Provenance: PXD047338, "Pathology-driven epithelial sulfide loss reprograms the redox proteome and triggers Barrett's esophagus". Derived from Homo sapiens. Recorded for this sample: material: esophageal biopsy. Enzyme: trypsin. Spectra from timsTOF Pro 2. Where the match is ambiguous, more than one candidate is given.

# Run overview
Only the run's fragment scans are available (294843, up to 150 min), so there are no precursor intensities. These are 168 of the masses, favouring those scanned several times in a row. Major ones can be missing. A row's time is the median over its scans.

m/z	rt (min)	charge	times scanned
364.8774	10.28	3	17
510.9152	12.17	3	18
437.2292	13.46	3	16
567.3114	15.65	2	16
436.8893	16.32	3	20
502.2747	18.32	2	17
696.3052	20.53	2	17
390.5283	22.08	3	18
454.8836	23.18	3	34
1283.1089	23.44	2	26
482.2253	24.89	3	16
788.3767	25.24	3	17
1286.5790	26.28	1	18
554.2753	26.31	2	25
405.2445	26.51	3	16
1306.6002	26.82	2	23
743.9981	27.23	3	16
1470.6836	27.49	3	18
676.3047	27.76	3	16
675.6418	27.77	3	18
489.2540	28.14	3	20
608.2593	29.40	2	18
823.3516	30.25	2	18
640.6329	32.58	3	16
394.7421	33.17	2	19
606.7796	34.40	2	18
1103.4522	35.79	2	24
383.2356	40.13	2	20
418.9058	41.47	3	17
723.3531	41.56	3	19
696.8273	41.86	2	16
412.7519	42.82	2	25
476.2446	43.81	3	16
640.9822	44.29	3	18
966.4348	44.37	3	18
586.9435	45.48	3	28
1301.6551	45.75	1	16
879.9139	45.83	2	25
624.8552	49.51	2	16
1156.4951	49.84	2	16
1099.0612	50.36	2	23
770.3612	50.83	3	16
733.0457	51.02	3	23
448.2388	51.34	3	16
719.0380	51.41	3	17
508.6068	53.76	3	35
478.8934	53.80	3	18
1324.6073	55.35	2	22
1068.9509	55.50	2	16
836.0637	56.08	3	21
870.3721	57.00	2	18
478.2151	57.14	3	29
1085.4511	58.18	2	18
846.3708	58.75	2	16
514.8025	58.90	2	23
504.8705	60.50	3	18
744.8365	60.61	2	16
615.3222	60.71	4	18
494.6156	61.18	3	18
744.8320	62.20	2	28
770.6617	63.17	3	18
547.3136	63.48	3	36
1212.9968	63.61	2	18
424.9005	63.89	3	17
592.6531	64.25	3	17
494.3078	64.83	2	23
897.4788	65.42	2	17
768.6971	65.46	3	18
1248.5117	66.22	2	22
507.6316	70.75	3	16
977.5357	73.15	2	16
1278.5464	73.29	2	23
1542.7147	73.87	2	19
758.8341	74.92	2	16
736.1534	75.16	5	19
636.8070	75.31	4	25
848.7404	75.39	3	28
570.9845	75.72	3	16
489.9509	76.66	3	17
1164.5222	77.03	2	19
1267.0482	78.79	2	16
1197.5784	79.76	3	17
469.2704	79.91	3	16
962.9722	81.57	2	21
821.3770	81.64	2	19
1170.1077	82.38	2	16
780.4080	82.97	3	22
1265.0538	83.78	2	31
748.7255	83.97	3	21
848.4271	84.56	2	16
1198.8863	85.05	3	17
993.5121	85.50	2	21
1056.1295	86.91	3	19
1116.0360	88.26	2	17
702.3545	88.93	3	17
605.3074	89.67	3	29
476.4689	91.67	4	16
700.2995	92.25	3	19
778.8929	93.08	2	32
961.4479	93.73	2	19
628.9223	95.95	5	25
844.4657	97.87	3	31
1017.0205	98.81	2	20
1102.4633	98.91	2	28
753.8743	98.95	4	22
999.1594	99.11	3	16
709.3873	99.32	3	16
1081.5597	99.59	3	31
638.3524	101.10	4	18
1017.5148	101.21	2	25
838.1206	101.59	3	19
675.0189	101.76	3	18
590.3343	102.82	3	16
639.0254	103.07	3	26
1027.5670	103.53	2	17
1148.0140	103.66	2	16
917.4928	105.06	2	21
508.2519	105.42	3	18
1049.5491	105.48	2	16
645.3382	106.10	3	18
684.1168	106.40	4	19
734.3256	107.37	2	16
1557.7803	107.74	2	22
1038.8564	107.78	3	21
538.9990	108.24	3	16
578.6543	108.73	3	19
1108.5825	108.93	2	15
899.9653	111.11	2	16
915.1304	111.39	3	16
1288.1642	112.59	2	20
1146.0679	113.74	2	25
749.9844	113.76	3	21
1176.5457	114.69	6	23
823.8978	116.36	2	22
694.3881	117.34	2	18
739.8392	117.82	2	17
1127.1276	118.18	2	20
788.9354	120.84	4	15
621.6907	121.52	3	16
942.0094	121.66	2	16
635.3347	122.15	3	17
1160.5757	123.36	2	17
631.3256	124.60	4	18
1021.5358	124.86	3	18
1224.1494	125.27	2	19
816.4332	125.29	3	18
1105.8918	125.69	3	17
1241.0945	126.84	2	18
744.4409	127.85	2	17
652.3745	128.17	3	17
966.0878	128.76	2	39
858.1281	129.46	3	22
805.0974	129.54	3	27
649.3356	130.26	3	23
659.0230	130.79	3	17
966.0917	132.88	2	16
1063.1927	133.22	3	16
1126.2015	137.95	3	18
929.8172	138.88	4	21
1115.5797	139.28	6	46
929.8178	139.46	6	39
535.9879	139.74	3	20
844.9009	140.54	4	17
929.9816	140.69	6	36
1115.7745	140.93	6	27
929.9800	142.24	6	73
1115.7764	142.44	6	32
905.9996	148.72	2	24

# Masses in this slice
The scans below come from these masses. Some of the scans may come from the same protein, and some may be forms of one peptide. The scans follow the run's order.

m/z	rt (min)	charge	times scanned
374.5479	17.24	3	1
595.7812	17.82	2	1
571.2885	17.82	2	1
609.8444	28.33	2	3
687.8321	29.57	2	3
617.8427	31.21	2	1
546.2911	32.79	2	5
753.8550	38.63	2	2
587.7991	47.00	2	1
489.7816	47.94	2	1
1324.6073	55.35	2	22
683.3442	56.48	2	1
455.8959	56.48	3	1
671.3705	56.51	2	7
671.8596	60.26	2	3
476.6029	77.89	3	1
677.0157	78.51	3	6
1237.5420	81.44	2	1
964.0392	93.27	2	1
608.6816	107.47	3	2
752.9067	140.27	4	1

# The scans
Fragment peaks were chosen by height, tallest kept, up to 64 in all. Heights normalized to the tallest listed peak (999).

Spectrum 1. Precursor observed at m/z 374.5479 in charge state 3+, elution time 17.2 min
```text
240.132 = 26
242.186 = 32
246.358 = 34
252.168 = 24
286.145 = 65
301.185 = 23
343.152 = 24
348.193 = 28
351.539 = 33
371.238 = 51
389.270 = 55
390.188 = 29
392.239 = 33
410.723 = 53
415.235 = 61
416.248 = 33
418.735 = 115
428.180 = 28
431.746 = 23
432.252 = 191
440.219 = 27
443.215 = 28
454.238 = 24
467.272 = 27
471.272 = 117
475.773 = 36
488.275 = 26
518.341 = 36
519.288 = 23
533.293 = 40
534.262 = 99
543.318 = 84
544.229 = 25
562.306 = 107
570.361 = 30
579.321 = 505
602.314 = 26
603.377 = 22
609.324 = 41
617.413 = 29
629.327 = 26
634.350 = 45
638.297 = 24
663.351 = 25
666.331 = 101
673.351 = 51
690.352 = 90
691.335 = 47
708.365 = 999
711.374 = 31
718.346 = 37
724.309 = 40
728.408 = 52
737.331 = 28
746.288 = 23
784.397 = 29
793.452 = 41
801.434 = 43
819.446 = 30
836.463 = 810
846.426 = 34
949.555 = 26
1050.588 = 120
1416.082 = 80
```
Interpreted peaks: {"y3 +KER": 432.252, "y4 +F": 579.321, "y5 +E": 708.365, "y6 +K": 836.463, "y6^2+": 418.735, "y7 +L": 949.555, "y8 +T": 1050.588, "b5": 543.318, "y3-17": 415.235, "y4-17": 562.306, "y5-18": 690.352, "y5-17": 691.335, "y6-17": 819.446, "b6-17": 673.351, "int LK": 242.186}
Proposed sequence: ATLKEFKER (confidence 99%)

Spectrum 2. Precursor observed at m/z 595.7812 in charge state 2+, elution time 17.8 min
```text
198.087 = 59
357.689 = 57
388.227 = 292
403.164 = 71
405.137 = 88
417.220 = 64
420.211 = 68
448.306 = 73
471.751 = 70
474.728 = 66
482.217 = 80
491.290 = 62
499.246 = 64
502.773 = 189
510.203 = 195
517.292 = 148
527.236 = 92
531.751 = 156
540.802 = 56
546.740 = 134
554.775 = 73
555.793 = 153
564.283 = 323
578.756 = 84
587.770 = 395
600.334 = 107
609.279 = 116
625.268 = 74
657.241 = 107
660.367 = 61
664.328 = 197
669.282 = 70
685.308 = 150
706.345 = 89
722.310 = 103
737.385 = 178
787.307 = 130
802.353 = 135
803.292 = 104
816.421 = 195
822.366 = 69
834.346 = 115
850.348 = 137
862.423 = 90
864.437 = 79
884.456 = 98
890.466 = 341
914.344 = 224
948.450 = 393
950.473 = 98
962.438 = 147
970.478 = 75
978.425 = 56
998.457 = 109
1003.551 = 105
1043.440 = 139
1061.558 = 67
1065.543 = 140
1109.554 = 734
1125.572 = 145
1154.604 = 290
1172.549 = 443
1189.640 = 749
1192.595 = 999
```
Interpreted peaks: {"y4": 517.292, "y5 +M(ox)": 664.328, "y7 +FH": 948.450, "y7^2+": 474.728, "y8^2+ +N": 531.751, "b4": 527.236, "y6-64": 737.385, "y7-64": 884.456, "b4-17": 510.203, "b5-17": 657.241, "b7-17": 914.344}
Proposed sequence: QNFHM(ox)EQLK (confidence 90%)

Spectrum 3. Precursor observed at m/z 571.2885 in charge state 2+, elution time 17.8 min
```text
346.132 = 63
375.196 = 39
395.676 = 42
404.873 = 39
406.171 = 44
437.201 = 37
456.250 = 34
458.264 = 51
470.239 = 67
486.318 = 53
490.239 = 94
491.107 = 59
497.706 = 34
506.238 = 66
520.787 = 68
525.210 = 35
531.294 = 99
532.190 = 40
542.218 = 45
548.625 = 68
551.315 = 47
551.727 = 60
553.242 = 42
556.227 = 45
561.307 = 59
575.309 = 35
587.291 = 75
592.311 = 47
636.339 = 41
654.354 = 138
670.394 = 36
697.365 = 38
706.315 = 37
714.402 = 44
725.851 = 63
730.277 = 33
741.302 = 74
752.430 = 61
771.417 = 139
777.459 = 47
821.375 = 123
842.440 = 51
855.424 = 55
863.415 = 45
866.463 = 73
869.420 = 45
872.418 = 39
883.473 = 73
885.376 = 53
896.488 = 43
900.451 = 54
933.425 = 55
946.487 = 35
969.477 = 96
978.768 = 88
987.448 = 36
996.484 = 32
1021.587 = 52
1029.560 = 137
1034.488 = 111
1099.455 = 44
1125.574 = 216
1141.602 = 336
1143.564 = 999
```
Interpreted peaks: no ion series assigned
Proposed sequence: none found

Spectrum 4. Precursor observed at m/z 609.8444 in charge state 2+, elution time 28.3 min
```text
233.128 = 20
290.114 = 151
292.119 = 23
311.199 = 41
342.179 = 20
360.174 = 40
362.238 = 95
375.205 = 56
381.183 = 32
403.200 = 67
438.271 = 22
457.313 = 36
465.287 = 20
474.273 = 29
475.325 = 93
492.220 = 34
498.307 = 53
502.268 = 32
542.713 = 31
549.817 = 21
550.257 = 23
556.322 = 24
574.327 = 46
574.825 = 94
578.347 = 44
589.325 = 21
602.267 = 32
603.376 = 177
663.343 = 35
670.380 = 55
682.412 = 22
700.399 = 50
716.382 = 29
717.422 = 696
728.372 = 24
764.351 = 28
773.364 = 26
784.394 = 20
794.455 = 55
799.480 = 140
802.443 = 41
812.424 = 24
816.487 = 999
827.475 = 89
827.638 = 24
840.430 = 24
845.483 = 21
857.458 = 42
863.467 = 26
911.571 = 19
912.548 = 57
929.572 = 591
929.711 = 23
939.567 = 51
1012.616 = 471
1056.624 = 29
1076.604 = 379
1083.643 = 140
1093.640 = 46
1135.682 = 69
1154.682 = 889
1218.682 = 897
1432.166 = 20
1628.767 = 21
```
Interpreted peaks: {"y3 +SKK": 362.238, "y4 +L": 475.325, "y5 +Q": 603.376, "y6 +N": 717.422, "y7 +V": 816.487, "y8 +I": 929.572, "y8^2+": 465.287, "y9 +M(ox)": 1076.604, "y10^2+ +A": 574.327, "b3 +AAM(ox)": 290.114, "b4 +I": 403.200, "b5 +V": 502.268, "b8 +NQL": 857.458, "y4-18": 457.313, "y6-17": 700.399, "y7-17": 799.480, "y8-18": 911.571, "y8-17": 912.548, "y9-64": 1012.616, "y10-64": 1083.643, "b5-64": 438.271, "b8-17": 840.430, "a4": 375.205, "a5": 474.273, "prec": 1218.682}
Proposed sequence: AAM(ox)IVNQLSKK (confidence 99%)

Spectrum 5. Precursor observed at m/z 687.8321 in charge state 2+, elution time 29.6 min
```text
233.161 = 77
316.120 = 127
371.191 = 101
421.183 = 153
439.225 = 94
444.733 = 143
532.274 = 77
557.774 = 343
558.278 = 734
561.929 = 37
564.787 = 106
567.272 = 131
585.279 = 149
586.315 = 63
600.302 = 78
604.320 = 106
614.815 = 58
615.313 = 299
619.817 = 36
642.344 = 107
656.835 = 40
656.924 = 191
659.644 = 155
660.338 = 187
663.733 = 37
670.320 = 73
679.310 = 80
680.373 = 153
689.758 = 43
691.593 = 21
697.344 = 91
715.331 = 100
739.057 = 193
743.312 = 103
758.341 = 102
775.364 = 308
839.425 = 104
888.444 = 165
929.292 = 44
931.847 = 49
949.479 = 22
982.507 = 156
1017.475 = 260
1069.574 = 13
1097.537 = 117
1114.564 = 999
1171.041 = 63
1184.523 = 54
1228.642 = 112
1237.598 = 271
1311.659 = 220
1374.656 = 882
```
Interpreted peaks: {"y4": 532.274, "y5 +Q": 660.338, "y6 +D": 775.364, "y7 +I": 888.444, "y7^2+": 444.733, "y8 +E": 1017.475, "y9 +P": 1114.564, "y9^2+": 557.774, "b5": 600.302, "b6 +D": 715.331, "y6-17": 758.341, "y9-17": 1097.537, "prec-17^2+": 679.310, "prec": 1374.656}
Proposed sequence: M(ox)LPEIDQNKDR (confidence 99%)

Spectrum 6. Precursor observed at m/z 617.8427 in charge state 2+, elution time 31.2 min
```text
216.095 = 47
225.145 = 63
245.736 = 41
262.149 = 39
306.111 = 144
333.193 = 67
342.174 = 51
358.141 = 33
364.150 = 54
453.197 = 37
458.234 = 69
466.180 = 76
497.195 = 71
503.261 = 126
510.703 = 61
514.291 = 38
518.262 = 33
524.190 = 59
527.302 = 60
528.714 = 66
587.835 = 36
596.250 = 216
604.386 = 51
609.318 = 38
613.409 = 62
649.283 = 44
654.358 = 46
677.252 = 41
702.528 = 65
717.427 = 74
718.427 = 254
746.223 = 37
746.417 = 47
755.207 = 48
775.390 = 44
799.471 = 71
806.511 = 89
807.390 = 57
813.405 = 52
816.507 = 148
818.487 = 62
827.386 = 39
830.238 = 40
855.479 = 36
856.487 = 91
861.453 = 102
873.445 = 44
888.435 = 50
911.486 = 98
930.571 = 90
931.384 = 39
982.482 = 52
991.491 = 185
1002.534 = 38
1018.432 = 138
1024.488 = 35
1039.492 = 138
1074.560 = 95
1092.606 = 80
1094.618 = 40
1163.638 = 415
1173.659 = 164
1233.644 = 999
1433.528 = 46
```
Against scan 4, the neutral mass is about 16.00 Da heavier. Shared peaks include that scan's y6. Shifted by that mass: that scan's b3 to 306.111, b5 to 518.262, b8 to 873.445, y9 to 1092.606.
Interpreted peaks: {"y6": 717.427, "y7 +V": 816.507, "y9 +M(diox)I": 1092.606, "y10 +A": 1163.638, "b3 +AAM(diox)": 306.111, "b5 +IV": 518.262, "b8 +NQL": 873.445, "y7-17": 799.471}
Proposed sequence: AAM(diox)IVNQLSKK (confidence 90%)

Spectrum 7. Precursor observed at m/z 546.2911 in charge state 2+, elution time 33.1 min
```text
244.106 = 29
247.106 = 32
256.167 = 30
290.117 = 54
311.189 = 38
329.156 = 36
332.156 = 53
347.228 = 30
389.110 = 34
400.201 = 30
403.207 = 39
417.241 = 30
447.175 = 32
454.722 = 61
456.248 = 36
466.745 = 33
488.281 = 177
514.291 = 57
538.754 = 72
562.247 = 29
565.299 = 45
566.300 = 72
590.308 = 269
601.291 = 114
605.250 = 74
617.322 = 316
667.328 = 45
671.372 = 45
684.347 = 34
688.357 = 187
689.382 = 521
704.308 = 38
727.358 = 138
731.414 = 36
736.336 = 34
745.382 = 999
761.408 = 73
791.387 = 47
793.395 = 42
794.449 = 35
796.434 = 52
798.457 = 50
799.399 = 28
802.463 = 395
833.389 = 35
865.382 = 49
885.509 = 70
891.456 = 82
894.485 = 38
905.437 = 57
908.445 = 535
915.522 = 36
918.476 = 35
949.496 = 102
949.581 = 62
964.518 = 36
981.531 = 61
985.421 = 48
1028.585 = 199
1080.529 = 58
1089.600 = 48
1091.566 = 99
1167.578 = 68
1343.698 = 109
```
Against scan 4, the neutral mass is about 127.11 Da lighter. The peaks in common include scan 4's b3 and b4. Moved by the same mass: that scan's y6 to 590.308 (y5 here), y7 to 689.382 (y6 here), y8 to 802.463 (y7 here), y9 to 949.496 (y8 here).
Interpreted peaks: {"y3 +LSK": 347.228, "y5 +N(deam)Q": 590.308, "y6 +V": 689.382, "y7 +I": 802.463, "y8 +M(ox)": 949.496, "b3 +AAM(ox)": 290.117, "b4 +I": 403.207, "y6-18": 671.372, "y8-17^2+": 466.745, "prec-64^2+": 514.291}
Proposed sequence: AAM(ox)IVN(deam)QLSK (confidence 85%) or AAM(ox)IVNQ(deam)LSK (confidence 15%)
Positional isomers that this scan does not fully resolve.

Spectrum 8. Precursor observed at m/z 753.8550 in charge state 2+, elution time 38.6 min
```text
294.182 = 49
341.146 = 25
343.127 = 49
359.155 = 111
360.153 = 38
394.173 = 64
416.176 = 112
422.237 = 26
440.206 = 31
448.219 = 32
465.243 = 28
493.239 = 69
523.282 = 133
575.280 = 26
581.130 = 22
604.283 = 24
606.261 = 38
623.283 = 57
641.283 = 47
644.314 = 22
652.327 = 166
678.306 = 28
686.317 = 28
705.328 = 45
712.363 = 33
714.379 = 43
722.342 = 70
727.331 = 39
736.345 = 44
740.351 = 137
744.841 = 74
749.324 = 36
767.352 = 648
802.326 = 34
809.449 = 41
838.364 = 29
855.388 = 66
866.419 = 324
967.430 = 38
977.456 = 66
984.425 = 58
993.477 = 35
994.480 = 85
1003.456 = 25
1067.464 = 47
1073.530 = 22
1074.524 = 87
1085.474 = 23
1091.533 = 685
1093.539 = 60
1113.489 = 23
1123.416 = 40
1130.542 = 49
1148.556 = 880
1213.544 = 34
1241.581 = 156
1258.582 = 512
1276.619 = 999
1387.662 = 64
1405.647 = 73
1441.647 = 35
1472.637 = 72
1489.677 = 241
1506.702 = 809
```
Interpreted peaks: {"y2 +FK": 294.182, "y3 +Q": 422.237, "y4 +T": 523.282, "y5 +E": 652.327, "y6 +D": 767.352, "y7 +V": 866.419, "y8 +Q": 994.480, "y9 +P": 1091.533, "y10 +G": 1148.556, "y11 +Q": 1276.619, "y12 +E": 1405.647, "b3 +TEQ": 359.155, "b4 +G": 416.176, "b6 +PQ": 641.283, "b7 +V": 740.351, "b8 +D": 855.388, "b9 +E": 984.425, "b10 +T": 1085.474, "b11 +Q": 1213.544, "y8-17": 977.456, "y9-18": 1073.530, "y9-17": 1074.524, "y10-18": 1130.542, "y11-18": 1258.582, "y12-18": 1387.662, "b3-18": 341.146, "b6-18": 623.283, "b7-18": 722.342, "b8-17": 838.364, "b10-18": 1067.464, "a7": 712.363, "prec-18^2+": 744.841, "prec": 1506.702}
Proposed sequence: TEQGPQVDETQFK (confidence 99%)

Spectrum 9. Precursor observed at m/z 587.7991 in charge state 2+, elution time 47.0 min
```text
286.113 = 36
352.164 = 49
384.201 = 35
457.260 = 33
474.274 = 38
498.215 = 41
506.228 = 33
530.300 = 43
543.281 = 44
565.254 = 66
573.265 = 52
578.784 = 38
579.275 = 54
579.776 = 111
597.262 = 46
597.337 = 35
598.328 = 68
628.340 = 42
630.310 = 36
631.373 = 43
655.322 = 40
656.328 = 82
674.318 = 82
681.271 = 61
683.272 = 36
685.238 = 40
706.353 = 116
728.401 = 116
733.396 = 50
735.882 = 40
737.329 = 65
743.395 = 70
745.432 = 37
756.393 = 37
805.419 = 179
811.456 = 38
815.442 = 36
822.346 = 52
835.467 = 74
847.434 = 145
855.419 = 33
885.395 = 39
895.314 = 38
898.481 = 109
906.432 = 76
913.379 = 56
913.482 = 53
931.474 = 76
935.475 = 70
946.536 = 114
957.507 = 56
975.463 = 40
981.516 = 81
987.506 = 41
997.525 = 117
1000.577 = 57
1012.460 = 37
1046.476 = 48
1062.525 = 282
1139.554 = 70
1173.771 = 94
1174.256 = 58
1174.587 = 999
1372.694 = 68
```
Interpreted peaks: no ion series assigned
Proposed sequence: no reliable match

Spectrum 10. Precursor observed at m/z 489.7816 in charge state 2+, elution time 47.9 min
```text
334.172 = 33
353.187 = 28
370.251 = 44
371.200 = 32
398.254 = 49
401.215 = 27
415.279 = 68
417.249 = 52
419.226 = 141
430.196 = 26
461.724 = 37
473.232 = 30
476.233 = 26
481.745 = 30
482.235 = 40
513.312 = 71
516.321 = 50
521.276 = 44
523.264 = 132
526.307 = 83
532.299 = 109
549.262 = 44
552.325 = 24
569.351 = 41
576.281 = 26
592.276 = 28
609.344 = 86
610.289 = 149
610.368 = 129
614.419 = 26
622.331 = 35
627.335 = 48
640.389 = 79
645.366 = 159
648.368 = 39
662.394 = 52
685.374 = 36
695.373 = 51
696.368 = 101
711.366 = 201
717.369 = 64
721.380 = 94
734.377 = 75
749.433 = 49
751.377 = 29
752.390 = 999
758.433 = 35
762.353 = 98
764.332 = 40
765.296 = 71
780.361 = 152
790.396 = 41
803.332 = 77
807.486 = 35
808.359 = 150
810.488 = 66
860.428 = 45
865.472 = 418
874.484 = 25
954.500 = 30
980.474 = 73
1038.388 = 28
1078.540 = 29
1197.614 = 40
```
Interpreted peaks: {"y4": 419.226, "y5 +I": 532.299, "y6 +Y": 695.373, "y7 +G": 752.390, "y8 +L": 865.472, "y4-18": 401.215, "y7-18": 734.377, "int LGY": 334.172}
Proposed sequence: ILGYINTGK (confidence 90%)

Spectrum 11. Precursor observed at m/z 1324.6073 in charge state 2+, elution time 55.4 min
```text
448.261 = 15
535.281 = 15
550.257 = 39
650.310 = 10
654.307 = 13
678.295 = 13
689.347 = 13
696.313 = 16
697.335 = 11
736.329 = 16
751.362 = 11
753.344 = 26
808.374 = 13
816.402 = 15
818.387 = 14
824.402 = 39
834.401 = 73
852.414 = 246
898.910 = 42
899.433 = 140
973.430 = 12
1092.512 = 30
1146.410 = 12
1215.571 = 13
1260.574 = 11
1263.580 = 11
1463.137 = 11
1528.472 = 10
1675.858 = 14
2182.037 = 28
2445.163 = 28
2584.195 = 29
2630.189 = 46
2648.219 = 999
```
Interpreted peaks: {"y5": 535.281, "y8 +YQM(ox)": 973.430, "y10 +LE": 1215.571, "y16^2+": 898.910, "y20": 2182.037, "b6": 696.313, "b7 +G": 753.344, "b8 +V": 852.414, "b5-18": 550.257, "b7-17": 736.329, "b8-18": 834.401, "prec": 2648.219}
Proposed sequence: TTTYTQGVPPSQGDLEYQM(ox)STTAR (confidence 90%)

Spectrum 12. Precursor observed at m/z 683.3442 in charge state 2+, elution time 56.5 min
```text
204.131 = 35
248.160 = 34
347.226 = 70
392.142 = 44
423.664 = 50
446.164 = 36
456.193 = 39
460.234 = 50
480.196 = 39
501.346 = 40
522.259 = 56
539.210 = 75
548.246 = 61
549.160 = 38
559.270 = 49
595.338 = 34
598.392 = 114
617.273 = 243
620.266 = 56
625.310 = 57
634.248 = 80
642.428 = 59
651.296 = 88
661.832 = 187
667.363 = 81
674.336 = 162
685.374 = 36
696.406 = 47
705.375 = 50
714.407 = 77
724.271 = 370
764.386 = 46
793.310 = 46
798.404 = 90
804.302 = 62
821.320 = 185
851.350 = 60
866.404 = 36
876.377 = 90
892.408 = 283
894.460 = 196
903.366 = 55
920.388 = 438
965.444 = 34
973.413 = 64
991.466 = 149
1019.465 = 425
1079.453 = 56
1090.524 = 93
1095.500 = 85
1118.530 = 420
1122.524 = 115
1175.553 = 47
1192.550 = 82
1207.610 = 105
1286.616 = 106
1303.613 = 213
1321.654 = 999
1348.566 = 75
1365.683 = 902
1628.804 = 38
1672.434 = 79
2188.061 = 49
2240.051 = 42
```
Interpreted peaks: {"y2 +TK": 248.160, "y3 +V": 347.226, "y6 +PVV": 642.428, "b4": 480.196, "b6 +ED": 724.271, "b7 +P": 821.320, "b8 +V": 920.388, "b9 +V": 1019.465, "b10 +V": 1118.530, "b7-17": 804.302, "b8-17": 903.366, "a9": 991.466, "prec-18^2+": 674.336, "prec": 1365.683}
Proposed sequence: LLNDEDPVVVTK with an aluminium ion in place of three protons (+23.958 Da) (unlocalised) (confidence 90%)

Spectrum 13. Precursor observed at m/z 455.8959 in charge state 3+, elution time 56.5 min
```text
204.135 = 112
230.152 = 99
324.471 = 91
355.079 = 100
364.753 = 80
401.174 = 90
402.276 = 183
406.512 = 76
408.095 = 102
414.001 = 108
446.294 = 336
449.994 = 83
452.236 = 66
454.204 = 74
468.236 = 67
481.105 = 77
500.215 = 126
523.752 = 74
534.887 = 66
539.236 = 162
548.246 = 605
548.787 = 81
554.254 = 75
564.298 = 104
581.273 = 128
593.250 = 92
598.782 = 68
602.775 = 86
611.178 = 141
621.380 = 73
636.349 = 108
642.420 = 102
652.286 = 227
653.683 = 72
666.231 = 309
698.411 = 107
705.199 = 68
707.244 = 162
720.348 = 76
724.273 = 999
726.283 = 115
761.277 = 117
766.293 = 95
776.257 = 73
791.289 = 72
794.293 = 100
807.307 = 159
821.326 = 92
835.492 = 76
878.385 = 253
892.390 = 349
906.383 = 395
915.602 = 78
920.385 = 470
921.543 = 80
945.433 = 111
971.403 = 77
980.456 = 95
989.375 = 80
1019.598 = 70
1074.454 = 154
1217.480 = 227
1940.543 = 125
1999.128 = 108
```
Same neutral mass and time as scan 12, whose b6, b7, b8 and y6 are here too. So it is probably the same peptide, although on its own this scan gives no match.
Interpreted peaks: no ion series assigned
Proposed sequence: no confident match

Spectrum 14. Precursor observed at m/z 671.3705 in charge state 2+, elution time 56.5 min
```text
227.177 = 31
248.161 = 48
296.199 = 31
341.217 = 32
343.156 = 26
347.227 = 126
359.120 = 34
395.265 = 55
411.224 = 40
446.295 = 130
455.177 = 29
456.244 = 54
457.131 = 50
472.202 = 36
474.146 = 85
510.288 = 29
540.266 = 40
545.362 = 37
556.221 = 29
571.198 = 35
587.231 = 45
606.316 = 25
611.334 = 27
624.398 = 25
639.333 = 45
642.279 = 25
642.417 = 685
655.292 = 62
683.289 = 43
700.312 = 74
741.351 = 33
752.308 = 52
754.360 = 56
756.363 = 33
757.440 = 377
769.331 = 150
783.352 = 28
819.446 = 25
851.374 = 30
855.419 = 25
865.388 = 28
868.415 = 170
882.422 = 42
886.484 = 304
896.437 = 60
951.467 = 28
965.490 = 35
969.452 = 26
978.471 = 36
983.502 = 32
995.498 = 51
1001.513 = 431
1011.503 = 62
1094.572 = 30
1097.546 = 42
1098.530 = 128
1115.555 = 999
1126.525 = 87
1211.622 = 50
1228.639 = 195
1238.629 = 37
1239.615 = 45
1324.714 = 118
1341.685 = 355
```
Relative to scan 12, this peptide measures about 23.95 Da lighter. Shared peaks include that scan's y2, y3 and y6. Moved by the same mass: scan 12's b4 to 456.244, b6 to 700.312, b8 to 896.437, b9 to 995.498, b10 to 1094.572.
Interpreted peaks: {"y2 +TK": 248.161, "y3 +V": 347.227, "y4 +V": 446.295, "y5 +V": 545.362, "y6 +P": 642.417, "y7 +D": 757.440, "y8 +E": 886.484, "y9 +D": 1001.513, "y10 +N": 1115.555, "y11 +L": 1228.639, "b2 +LL": 227.177, "b3 +N": 341.217, "b4 +D": 456.244, "b6 +ED": 700.312, "b8 +PV": 896.437, "b9 +V": 995.498, "b10 +V": 1094.572, "y6-18": 624.398, "y9-18": 983.502, "y10-18": 1097.546, "y10-17": 1098.530, "y11-17": 1211.622, "y11-17^2+": 606.316, "b6-17": 683.289, "b9-17": 978.471, "int NDE": 359.120, "int PVVV": 395.265, "int DPVV": 411.224, "int LNDE": 472.202, "int NDED": 474.146}
Proposed sequence: LLNDEDPVVVTK (confidence 99%)

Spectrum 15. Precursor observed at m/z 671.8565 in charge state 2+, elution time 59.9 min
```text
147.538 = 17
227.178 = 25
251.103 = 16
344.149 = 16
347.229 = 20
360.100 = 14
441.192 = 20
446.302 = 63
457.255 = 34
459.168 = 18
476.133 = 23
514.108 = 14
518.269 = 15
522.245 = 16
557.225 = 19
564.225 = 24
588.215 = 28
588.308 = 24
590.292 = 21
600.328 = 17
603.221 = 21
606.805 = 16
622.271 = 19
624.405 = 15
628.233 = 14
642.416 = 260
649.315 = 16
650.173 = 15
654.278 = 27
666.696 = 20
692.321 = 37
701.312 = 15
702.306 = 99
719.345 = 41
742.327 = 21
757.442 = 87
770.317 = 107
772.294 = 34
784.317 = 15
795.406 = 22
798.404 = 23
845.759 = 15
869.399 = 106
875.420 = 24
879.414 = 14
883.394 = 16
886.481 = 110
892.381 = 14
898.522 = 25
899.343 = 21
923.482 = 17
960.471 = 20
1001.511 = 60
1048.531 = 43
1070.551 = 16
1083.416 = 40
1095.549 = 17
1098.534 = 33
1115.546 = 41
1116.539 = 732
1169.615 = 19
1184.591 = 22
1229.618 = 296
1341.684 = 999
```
Compared with scan 14, this peptide measures about 0.97 Da heavier. The peaks in common include that scan's b2, y3, y4, y6, y7, y8 and y9. Shifted by that mass: scan 14's b10 to 1095.549, y10 to 1116.539, y11 to 1229.618.
Interpreted peaks: {"y3 +VTK": 347.229, "y4 +V": 446.302, "y6 +PV": 642.416, "y7 +D": 757.442, "y8 +E": 886.481, "y9 +D": 1001.511, "y10 +N(deam)": 1116.539, "y11 +L": 1229.618, "b2 +LL": 227.178, "b10": 1095.549, "y6-18": 624.405, "y10-18": 1098.534, "y11-17^2+": 606.805, "b8-18": 879.414, "int N(deam)DE": 360.100}
Proposed sequence: LLN(deam)DEDPVVVTK (confidence 99%)

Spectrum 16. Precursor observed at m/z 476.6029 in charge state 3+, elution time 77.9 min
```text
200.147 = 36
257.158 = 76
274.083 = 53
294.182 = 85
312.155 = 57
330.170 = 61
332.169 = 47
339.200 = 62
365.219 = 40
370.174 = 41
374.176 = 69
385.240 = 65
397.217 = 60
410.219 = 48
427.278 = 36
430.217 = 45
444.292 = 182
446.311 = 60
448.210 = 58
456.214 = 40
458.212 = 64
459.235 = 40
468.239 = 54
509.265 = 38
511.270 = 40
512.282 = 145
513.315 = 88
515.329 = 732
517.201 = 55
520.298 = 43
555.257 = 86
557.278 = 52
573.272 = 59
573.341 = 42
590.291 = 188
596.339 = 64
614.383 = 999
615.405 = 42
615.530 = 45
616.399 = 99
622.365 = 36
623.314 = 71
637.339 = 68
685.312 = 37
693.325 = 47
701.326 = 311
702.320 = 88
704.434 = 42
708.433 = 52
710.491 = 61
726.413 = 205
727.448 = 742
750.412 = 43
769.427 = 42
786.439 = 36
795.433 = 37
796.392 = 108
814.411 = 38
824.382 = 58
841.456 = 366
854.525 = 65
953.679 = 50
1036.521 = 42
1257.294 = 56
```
Interpreted peaks: {"y4": 444.292, "y5 +A": 515.329, "b6": 573.272, "b7 +Q": 701.326, "b8 +L": 814.411, "y2-17": 257.158, "b6-18": 555.257, "b8-64": 750.412, "int PQL": 339.200, "int GSPQ": 370.174}
Proposed sequence: ALM(ox)GSPQLVAAVVR (confidence 90%)

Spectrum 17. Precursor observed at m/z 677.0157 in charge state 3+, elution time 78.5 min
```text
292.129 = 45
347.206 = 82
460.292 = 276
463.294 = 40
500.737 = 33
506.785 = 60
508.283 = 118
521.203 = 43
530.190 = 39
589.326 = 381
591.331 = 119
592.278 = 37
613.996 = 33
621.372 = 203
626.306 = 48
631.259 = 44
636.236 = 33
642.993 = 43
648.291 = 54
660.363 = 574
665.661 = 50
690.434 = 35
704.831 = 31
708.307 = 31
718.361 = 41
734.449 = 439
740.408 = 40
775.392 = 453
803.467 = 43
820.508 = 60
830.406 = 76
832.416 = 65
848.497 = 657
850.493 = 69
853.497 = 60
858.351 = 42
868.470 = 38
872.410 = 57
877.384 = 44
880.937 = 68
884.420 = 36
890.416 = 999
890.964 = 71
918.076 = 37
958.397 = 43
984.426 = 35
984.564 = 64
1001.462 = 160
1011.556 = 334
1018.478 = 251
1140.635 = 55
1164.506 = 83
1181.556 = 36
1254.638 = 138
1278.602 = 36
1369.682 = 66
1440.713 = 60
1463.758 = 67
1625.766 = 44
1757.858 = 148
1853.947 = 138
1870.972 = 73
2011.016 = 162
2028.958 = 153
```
Interpreted peaks: {"y3 +ATR": 347.206, "y4 +L": 460.292, "y5 +E": 589.326, "y6 +A": 660.363, "y7 +D": 775.392, "y8 +D": 890.416, "y9 +Q": 1018.478, "y10 +Y": 1181.556, "y11^2+ +N": 648.291, "y12^2+ +I": 704.831, "y15 +VHL": 1757.858, "y16 +I": 1870.972, "b5": 508.283, "b6 +L": 621.372, "b7 +I": 734.449, "b8 +N": 848.497, "b9 +Y": 1011.556, "b11 +QD": 1254.638, "b12 +D": 1369.682, "b13 +A": 1440.713, "y8-18": 872.410, "y9-17": 1001.462, "y9-18^2+": 500.737, "y10-17": 1164.506, "y16-17": 1853.947, "int YQ": 292.129}
Proposed sequence: SAIVHLINYQDDAELATR (confidence 99%)

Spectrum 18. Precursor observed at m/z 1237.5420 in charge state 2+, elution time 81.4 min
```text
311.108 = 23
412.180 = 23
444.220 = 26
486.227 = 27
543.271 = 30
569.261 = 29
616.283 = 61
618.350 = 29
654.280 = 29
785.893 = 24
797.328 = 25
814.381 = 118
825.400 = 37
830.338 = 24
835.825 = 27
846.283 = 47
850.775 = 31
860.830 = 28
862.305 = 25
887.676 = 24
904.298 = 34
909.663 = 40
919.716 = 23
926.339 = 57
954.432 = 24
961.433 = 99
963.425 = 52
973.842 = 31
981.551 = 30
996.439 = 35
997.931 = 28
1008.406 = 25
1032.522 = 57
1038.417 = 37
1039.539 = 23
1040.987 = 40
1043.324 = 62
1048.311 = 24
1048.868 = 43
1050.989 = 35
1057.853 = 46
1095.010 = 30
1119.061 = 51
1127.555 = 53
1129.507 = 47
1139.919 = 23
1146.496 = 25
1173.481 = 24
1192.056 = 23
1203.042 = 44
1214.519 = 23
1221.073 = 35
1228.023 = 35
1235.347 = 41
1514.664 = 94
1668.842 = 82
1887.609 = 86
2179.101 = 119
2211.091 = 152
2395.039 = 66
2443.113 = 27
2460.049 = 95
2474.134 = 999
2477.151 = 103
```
Interpreted peaks: {"y6": 616.283, "y8 +PT": 814.381, "b8": 961.433, "b4-18": 486.227, "b7-18": 830.338}
Proposed sequence: EFNLDDNIPEDDSGVPTPEDAGK (confidence 60%)

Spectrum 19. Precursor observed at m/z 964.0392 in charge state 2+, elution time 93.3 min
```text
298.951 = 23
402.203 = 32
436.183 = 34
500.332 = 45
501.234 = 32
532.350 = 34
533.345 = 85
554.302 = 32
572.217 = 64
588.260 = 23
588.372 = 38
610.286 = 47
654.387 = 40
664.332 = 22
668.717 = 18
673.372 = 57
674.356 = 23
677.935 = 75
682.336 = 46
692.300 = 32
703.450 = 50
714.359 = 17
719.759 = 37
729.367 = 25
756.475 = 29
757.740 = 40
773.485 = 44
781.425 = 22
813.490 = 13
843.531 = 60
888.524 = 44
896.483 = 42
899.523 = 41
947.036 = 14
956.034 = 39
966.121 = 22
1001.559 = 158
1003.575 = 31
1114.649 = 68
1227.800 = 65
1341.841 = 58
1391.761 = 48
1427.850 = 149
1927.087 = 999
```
Interpreted peaks: {"y5": 532.350, "y8 +AGI": 773.485, "y10 +NN": 1001.559, "y11 +I": 1114.649, "y14 +SIL": 1427.850, "y18^2+": 899.523, "b7-18": 682.336, "prec": 1927.087}
Proposed sequence: EVGDVSILINNAGIVTGKK (confidence 90%)

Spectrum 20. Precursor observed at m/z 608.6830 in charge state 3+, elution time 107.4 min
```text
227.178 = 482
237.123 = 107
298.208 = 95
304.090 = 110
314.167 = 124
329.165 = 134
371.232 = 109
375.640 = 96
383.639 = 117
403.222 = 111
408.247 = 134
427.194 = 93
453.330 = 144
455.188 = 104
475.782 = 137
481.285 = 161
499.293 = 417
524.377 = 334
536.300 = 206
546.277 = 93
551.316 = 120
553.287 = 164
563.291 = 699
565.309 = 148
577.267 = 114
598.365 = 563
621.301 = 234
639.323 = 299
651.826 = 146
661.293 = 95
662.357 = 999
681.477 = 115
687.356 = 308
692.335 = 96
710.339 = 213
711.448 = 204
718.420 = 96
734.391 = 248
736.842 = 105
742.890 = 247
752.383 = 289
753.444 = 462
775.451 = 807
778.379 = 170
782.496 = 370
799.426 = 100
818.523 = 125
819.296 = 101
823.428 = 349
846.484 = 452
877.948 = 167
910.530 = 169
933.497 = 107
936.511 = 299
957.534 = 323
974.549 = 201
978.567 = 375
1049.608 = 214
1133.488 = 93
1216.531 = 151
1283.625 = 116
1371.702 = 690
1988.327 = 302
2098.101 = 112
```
Interpreted peaks: {"y4": 563.291, "y5 +V": 662.357, "y6 +L": 775.451, "y7 +A": 846.484, "y8 +Q": 974.549, "y9^2+ +P": 536.300, "y13": 1371.702, "y14^2+ +L": 742.890, "y15^2+ +I": 799.426, "b2 +LI": 227.178, "b5 +ILA": 524.377, "b8 +N(deam)GG": 753.444, "b10 +PQ": 978.567, "b11 +A": 1049.608, "y4-64": 499.293, "y4-17": 546.277, "y5-64": 598.365, "y6-64": 711.448, "y8-17": 957.534, "y12-17": 1283.625, "y14-17^2+": 734.391}
Proposed sequence: LIILAN(deam)GGPQALVQIM(ox)R (confidence 85%)

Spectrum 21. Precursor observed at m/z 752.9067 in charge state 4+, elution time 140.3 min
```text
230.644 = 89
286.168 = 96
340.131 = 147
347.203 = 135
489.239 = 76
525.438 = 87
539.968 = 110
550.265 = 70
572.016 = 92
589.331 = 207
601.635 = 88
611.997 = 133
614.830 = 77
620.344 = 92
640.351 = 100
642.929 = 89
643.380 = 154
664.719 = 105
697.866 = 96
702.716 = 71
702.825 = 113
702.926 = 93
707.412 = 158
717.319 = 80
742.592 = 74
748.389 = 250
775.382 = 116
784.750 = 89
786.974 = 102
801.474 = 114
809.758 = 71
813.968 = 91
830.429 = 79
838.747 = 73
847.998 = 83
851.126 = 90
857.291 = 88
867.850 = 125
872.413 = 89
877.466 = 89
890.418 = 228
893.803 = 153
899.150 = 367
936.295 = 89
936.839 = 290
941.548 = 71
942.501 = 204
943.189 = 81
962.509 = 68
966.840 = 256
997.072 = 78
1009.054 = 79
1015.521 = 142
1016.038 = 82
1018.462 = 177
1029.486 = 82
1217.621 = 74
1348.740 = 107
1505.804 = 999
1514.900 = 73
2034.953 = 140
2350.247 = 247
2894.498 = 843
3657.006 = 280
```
Compared with scan 17, this peptide measures about 979.57 Da heavier. Recurring here: scan 17's y3, y5, y7, y8 and y9.
Interpreted peaks: {"y3 +ATR": 347.203, "y4^2+ +L": 230.644, "y5 +E": 589.331, "y7 +DA": 775.382, "y8 +D": 890.418, "y9 +Q": 1018.462, "y24^3+": 899.150, "b16^3+": 572.016, "y5-18^2+": 286.168, "y8-18": 872.413, "y17-18^2+": 962.509}
Proposed sequence: LAEPSQLLKSAIVHLINYQDDAELATR (confidence 90%)

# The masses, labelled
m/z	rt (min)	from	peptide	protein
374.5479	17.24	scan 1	ATLKEFKER	SHMT1
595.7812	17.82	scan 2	QNFHM(ox)EQLK	SMARCC1
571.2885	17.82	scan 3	unknown	-
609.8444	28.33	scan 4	AAM(ox)IVNQLSKK	JUP
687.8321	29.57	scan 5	M(ox)LPEIDQNKDR	EIF4G2
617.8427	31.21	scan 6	AAM(diox)IVNQLSKK	JUP
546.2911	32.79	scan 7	AAM(ox)IVN(deam)QLSK (site uncertain)	JUP
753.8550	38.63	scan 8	TEQGPQVDETQFK	ALDH2
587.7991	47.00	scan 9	unknown	-
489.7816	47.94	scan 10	ILGYINTGK	ALDH2
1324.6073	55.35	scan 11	TTTYTQGVPPSQGDLEYQM(ox)STTAR	JUP
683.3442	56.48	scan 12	LLNDEDPVVVTK and an aluminium ion in place of three protons (+23.958 Da), position not fixed by the fragments	JUP
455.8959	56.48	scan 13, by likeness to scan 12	LLNDEDPVVVTK with an aluminium ion in place of three protons (+23.958 Da) (unlocalised)	JUP
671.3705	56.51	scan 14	LLNDEDPVVVTK	JUP
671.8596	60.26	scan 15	LLN(deam)DEDPVVVTK	JUP
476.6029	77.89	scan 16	ALM(ox)GSPQLVAAVVR	JUP
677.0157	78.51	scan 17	SAIVHLINYQDDAELATR	JUP
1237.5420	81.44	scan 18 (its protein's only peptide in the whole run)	EFNLDDNIPEDDSGVPTPEDAGK (uncertain)	SASH3, if the peptide is right (rests on one peptide)
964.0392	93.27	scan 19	EVGDVSILINNAGIVTGKK	SDR16C5
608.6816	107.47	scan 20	LIILAN(deam)GGPQALVQIM(ox)R	JUP
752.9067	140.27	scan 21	LAEPSQLLKSAIVHLINYQDDAELATR	JUP

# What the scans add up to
- Scans 4, 6, 7, 11, 12, 14, 15, 16, 17, 20 and 21: 8 peptides of Junction plakoglobin (JUP, P14923). These scans cover residues 58-81, 116-142, 150-172, 178-191 and 304-320 of its 745 residues.
- Scans 8 and 10: 2 peptides of Aldehyde dehydrogenase, mitochondrial (ALDH2, P05091). These scans cover residues 356-368 and 370-378 of its 517 residues.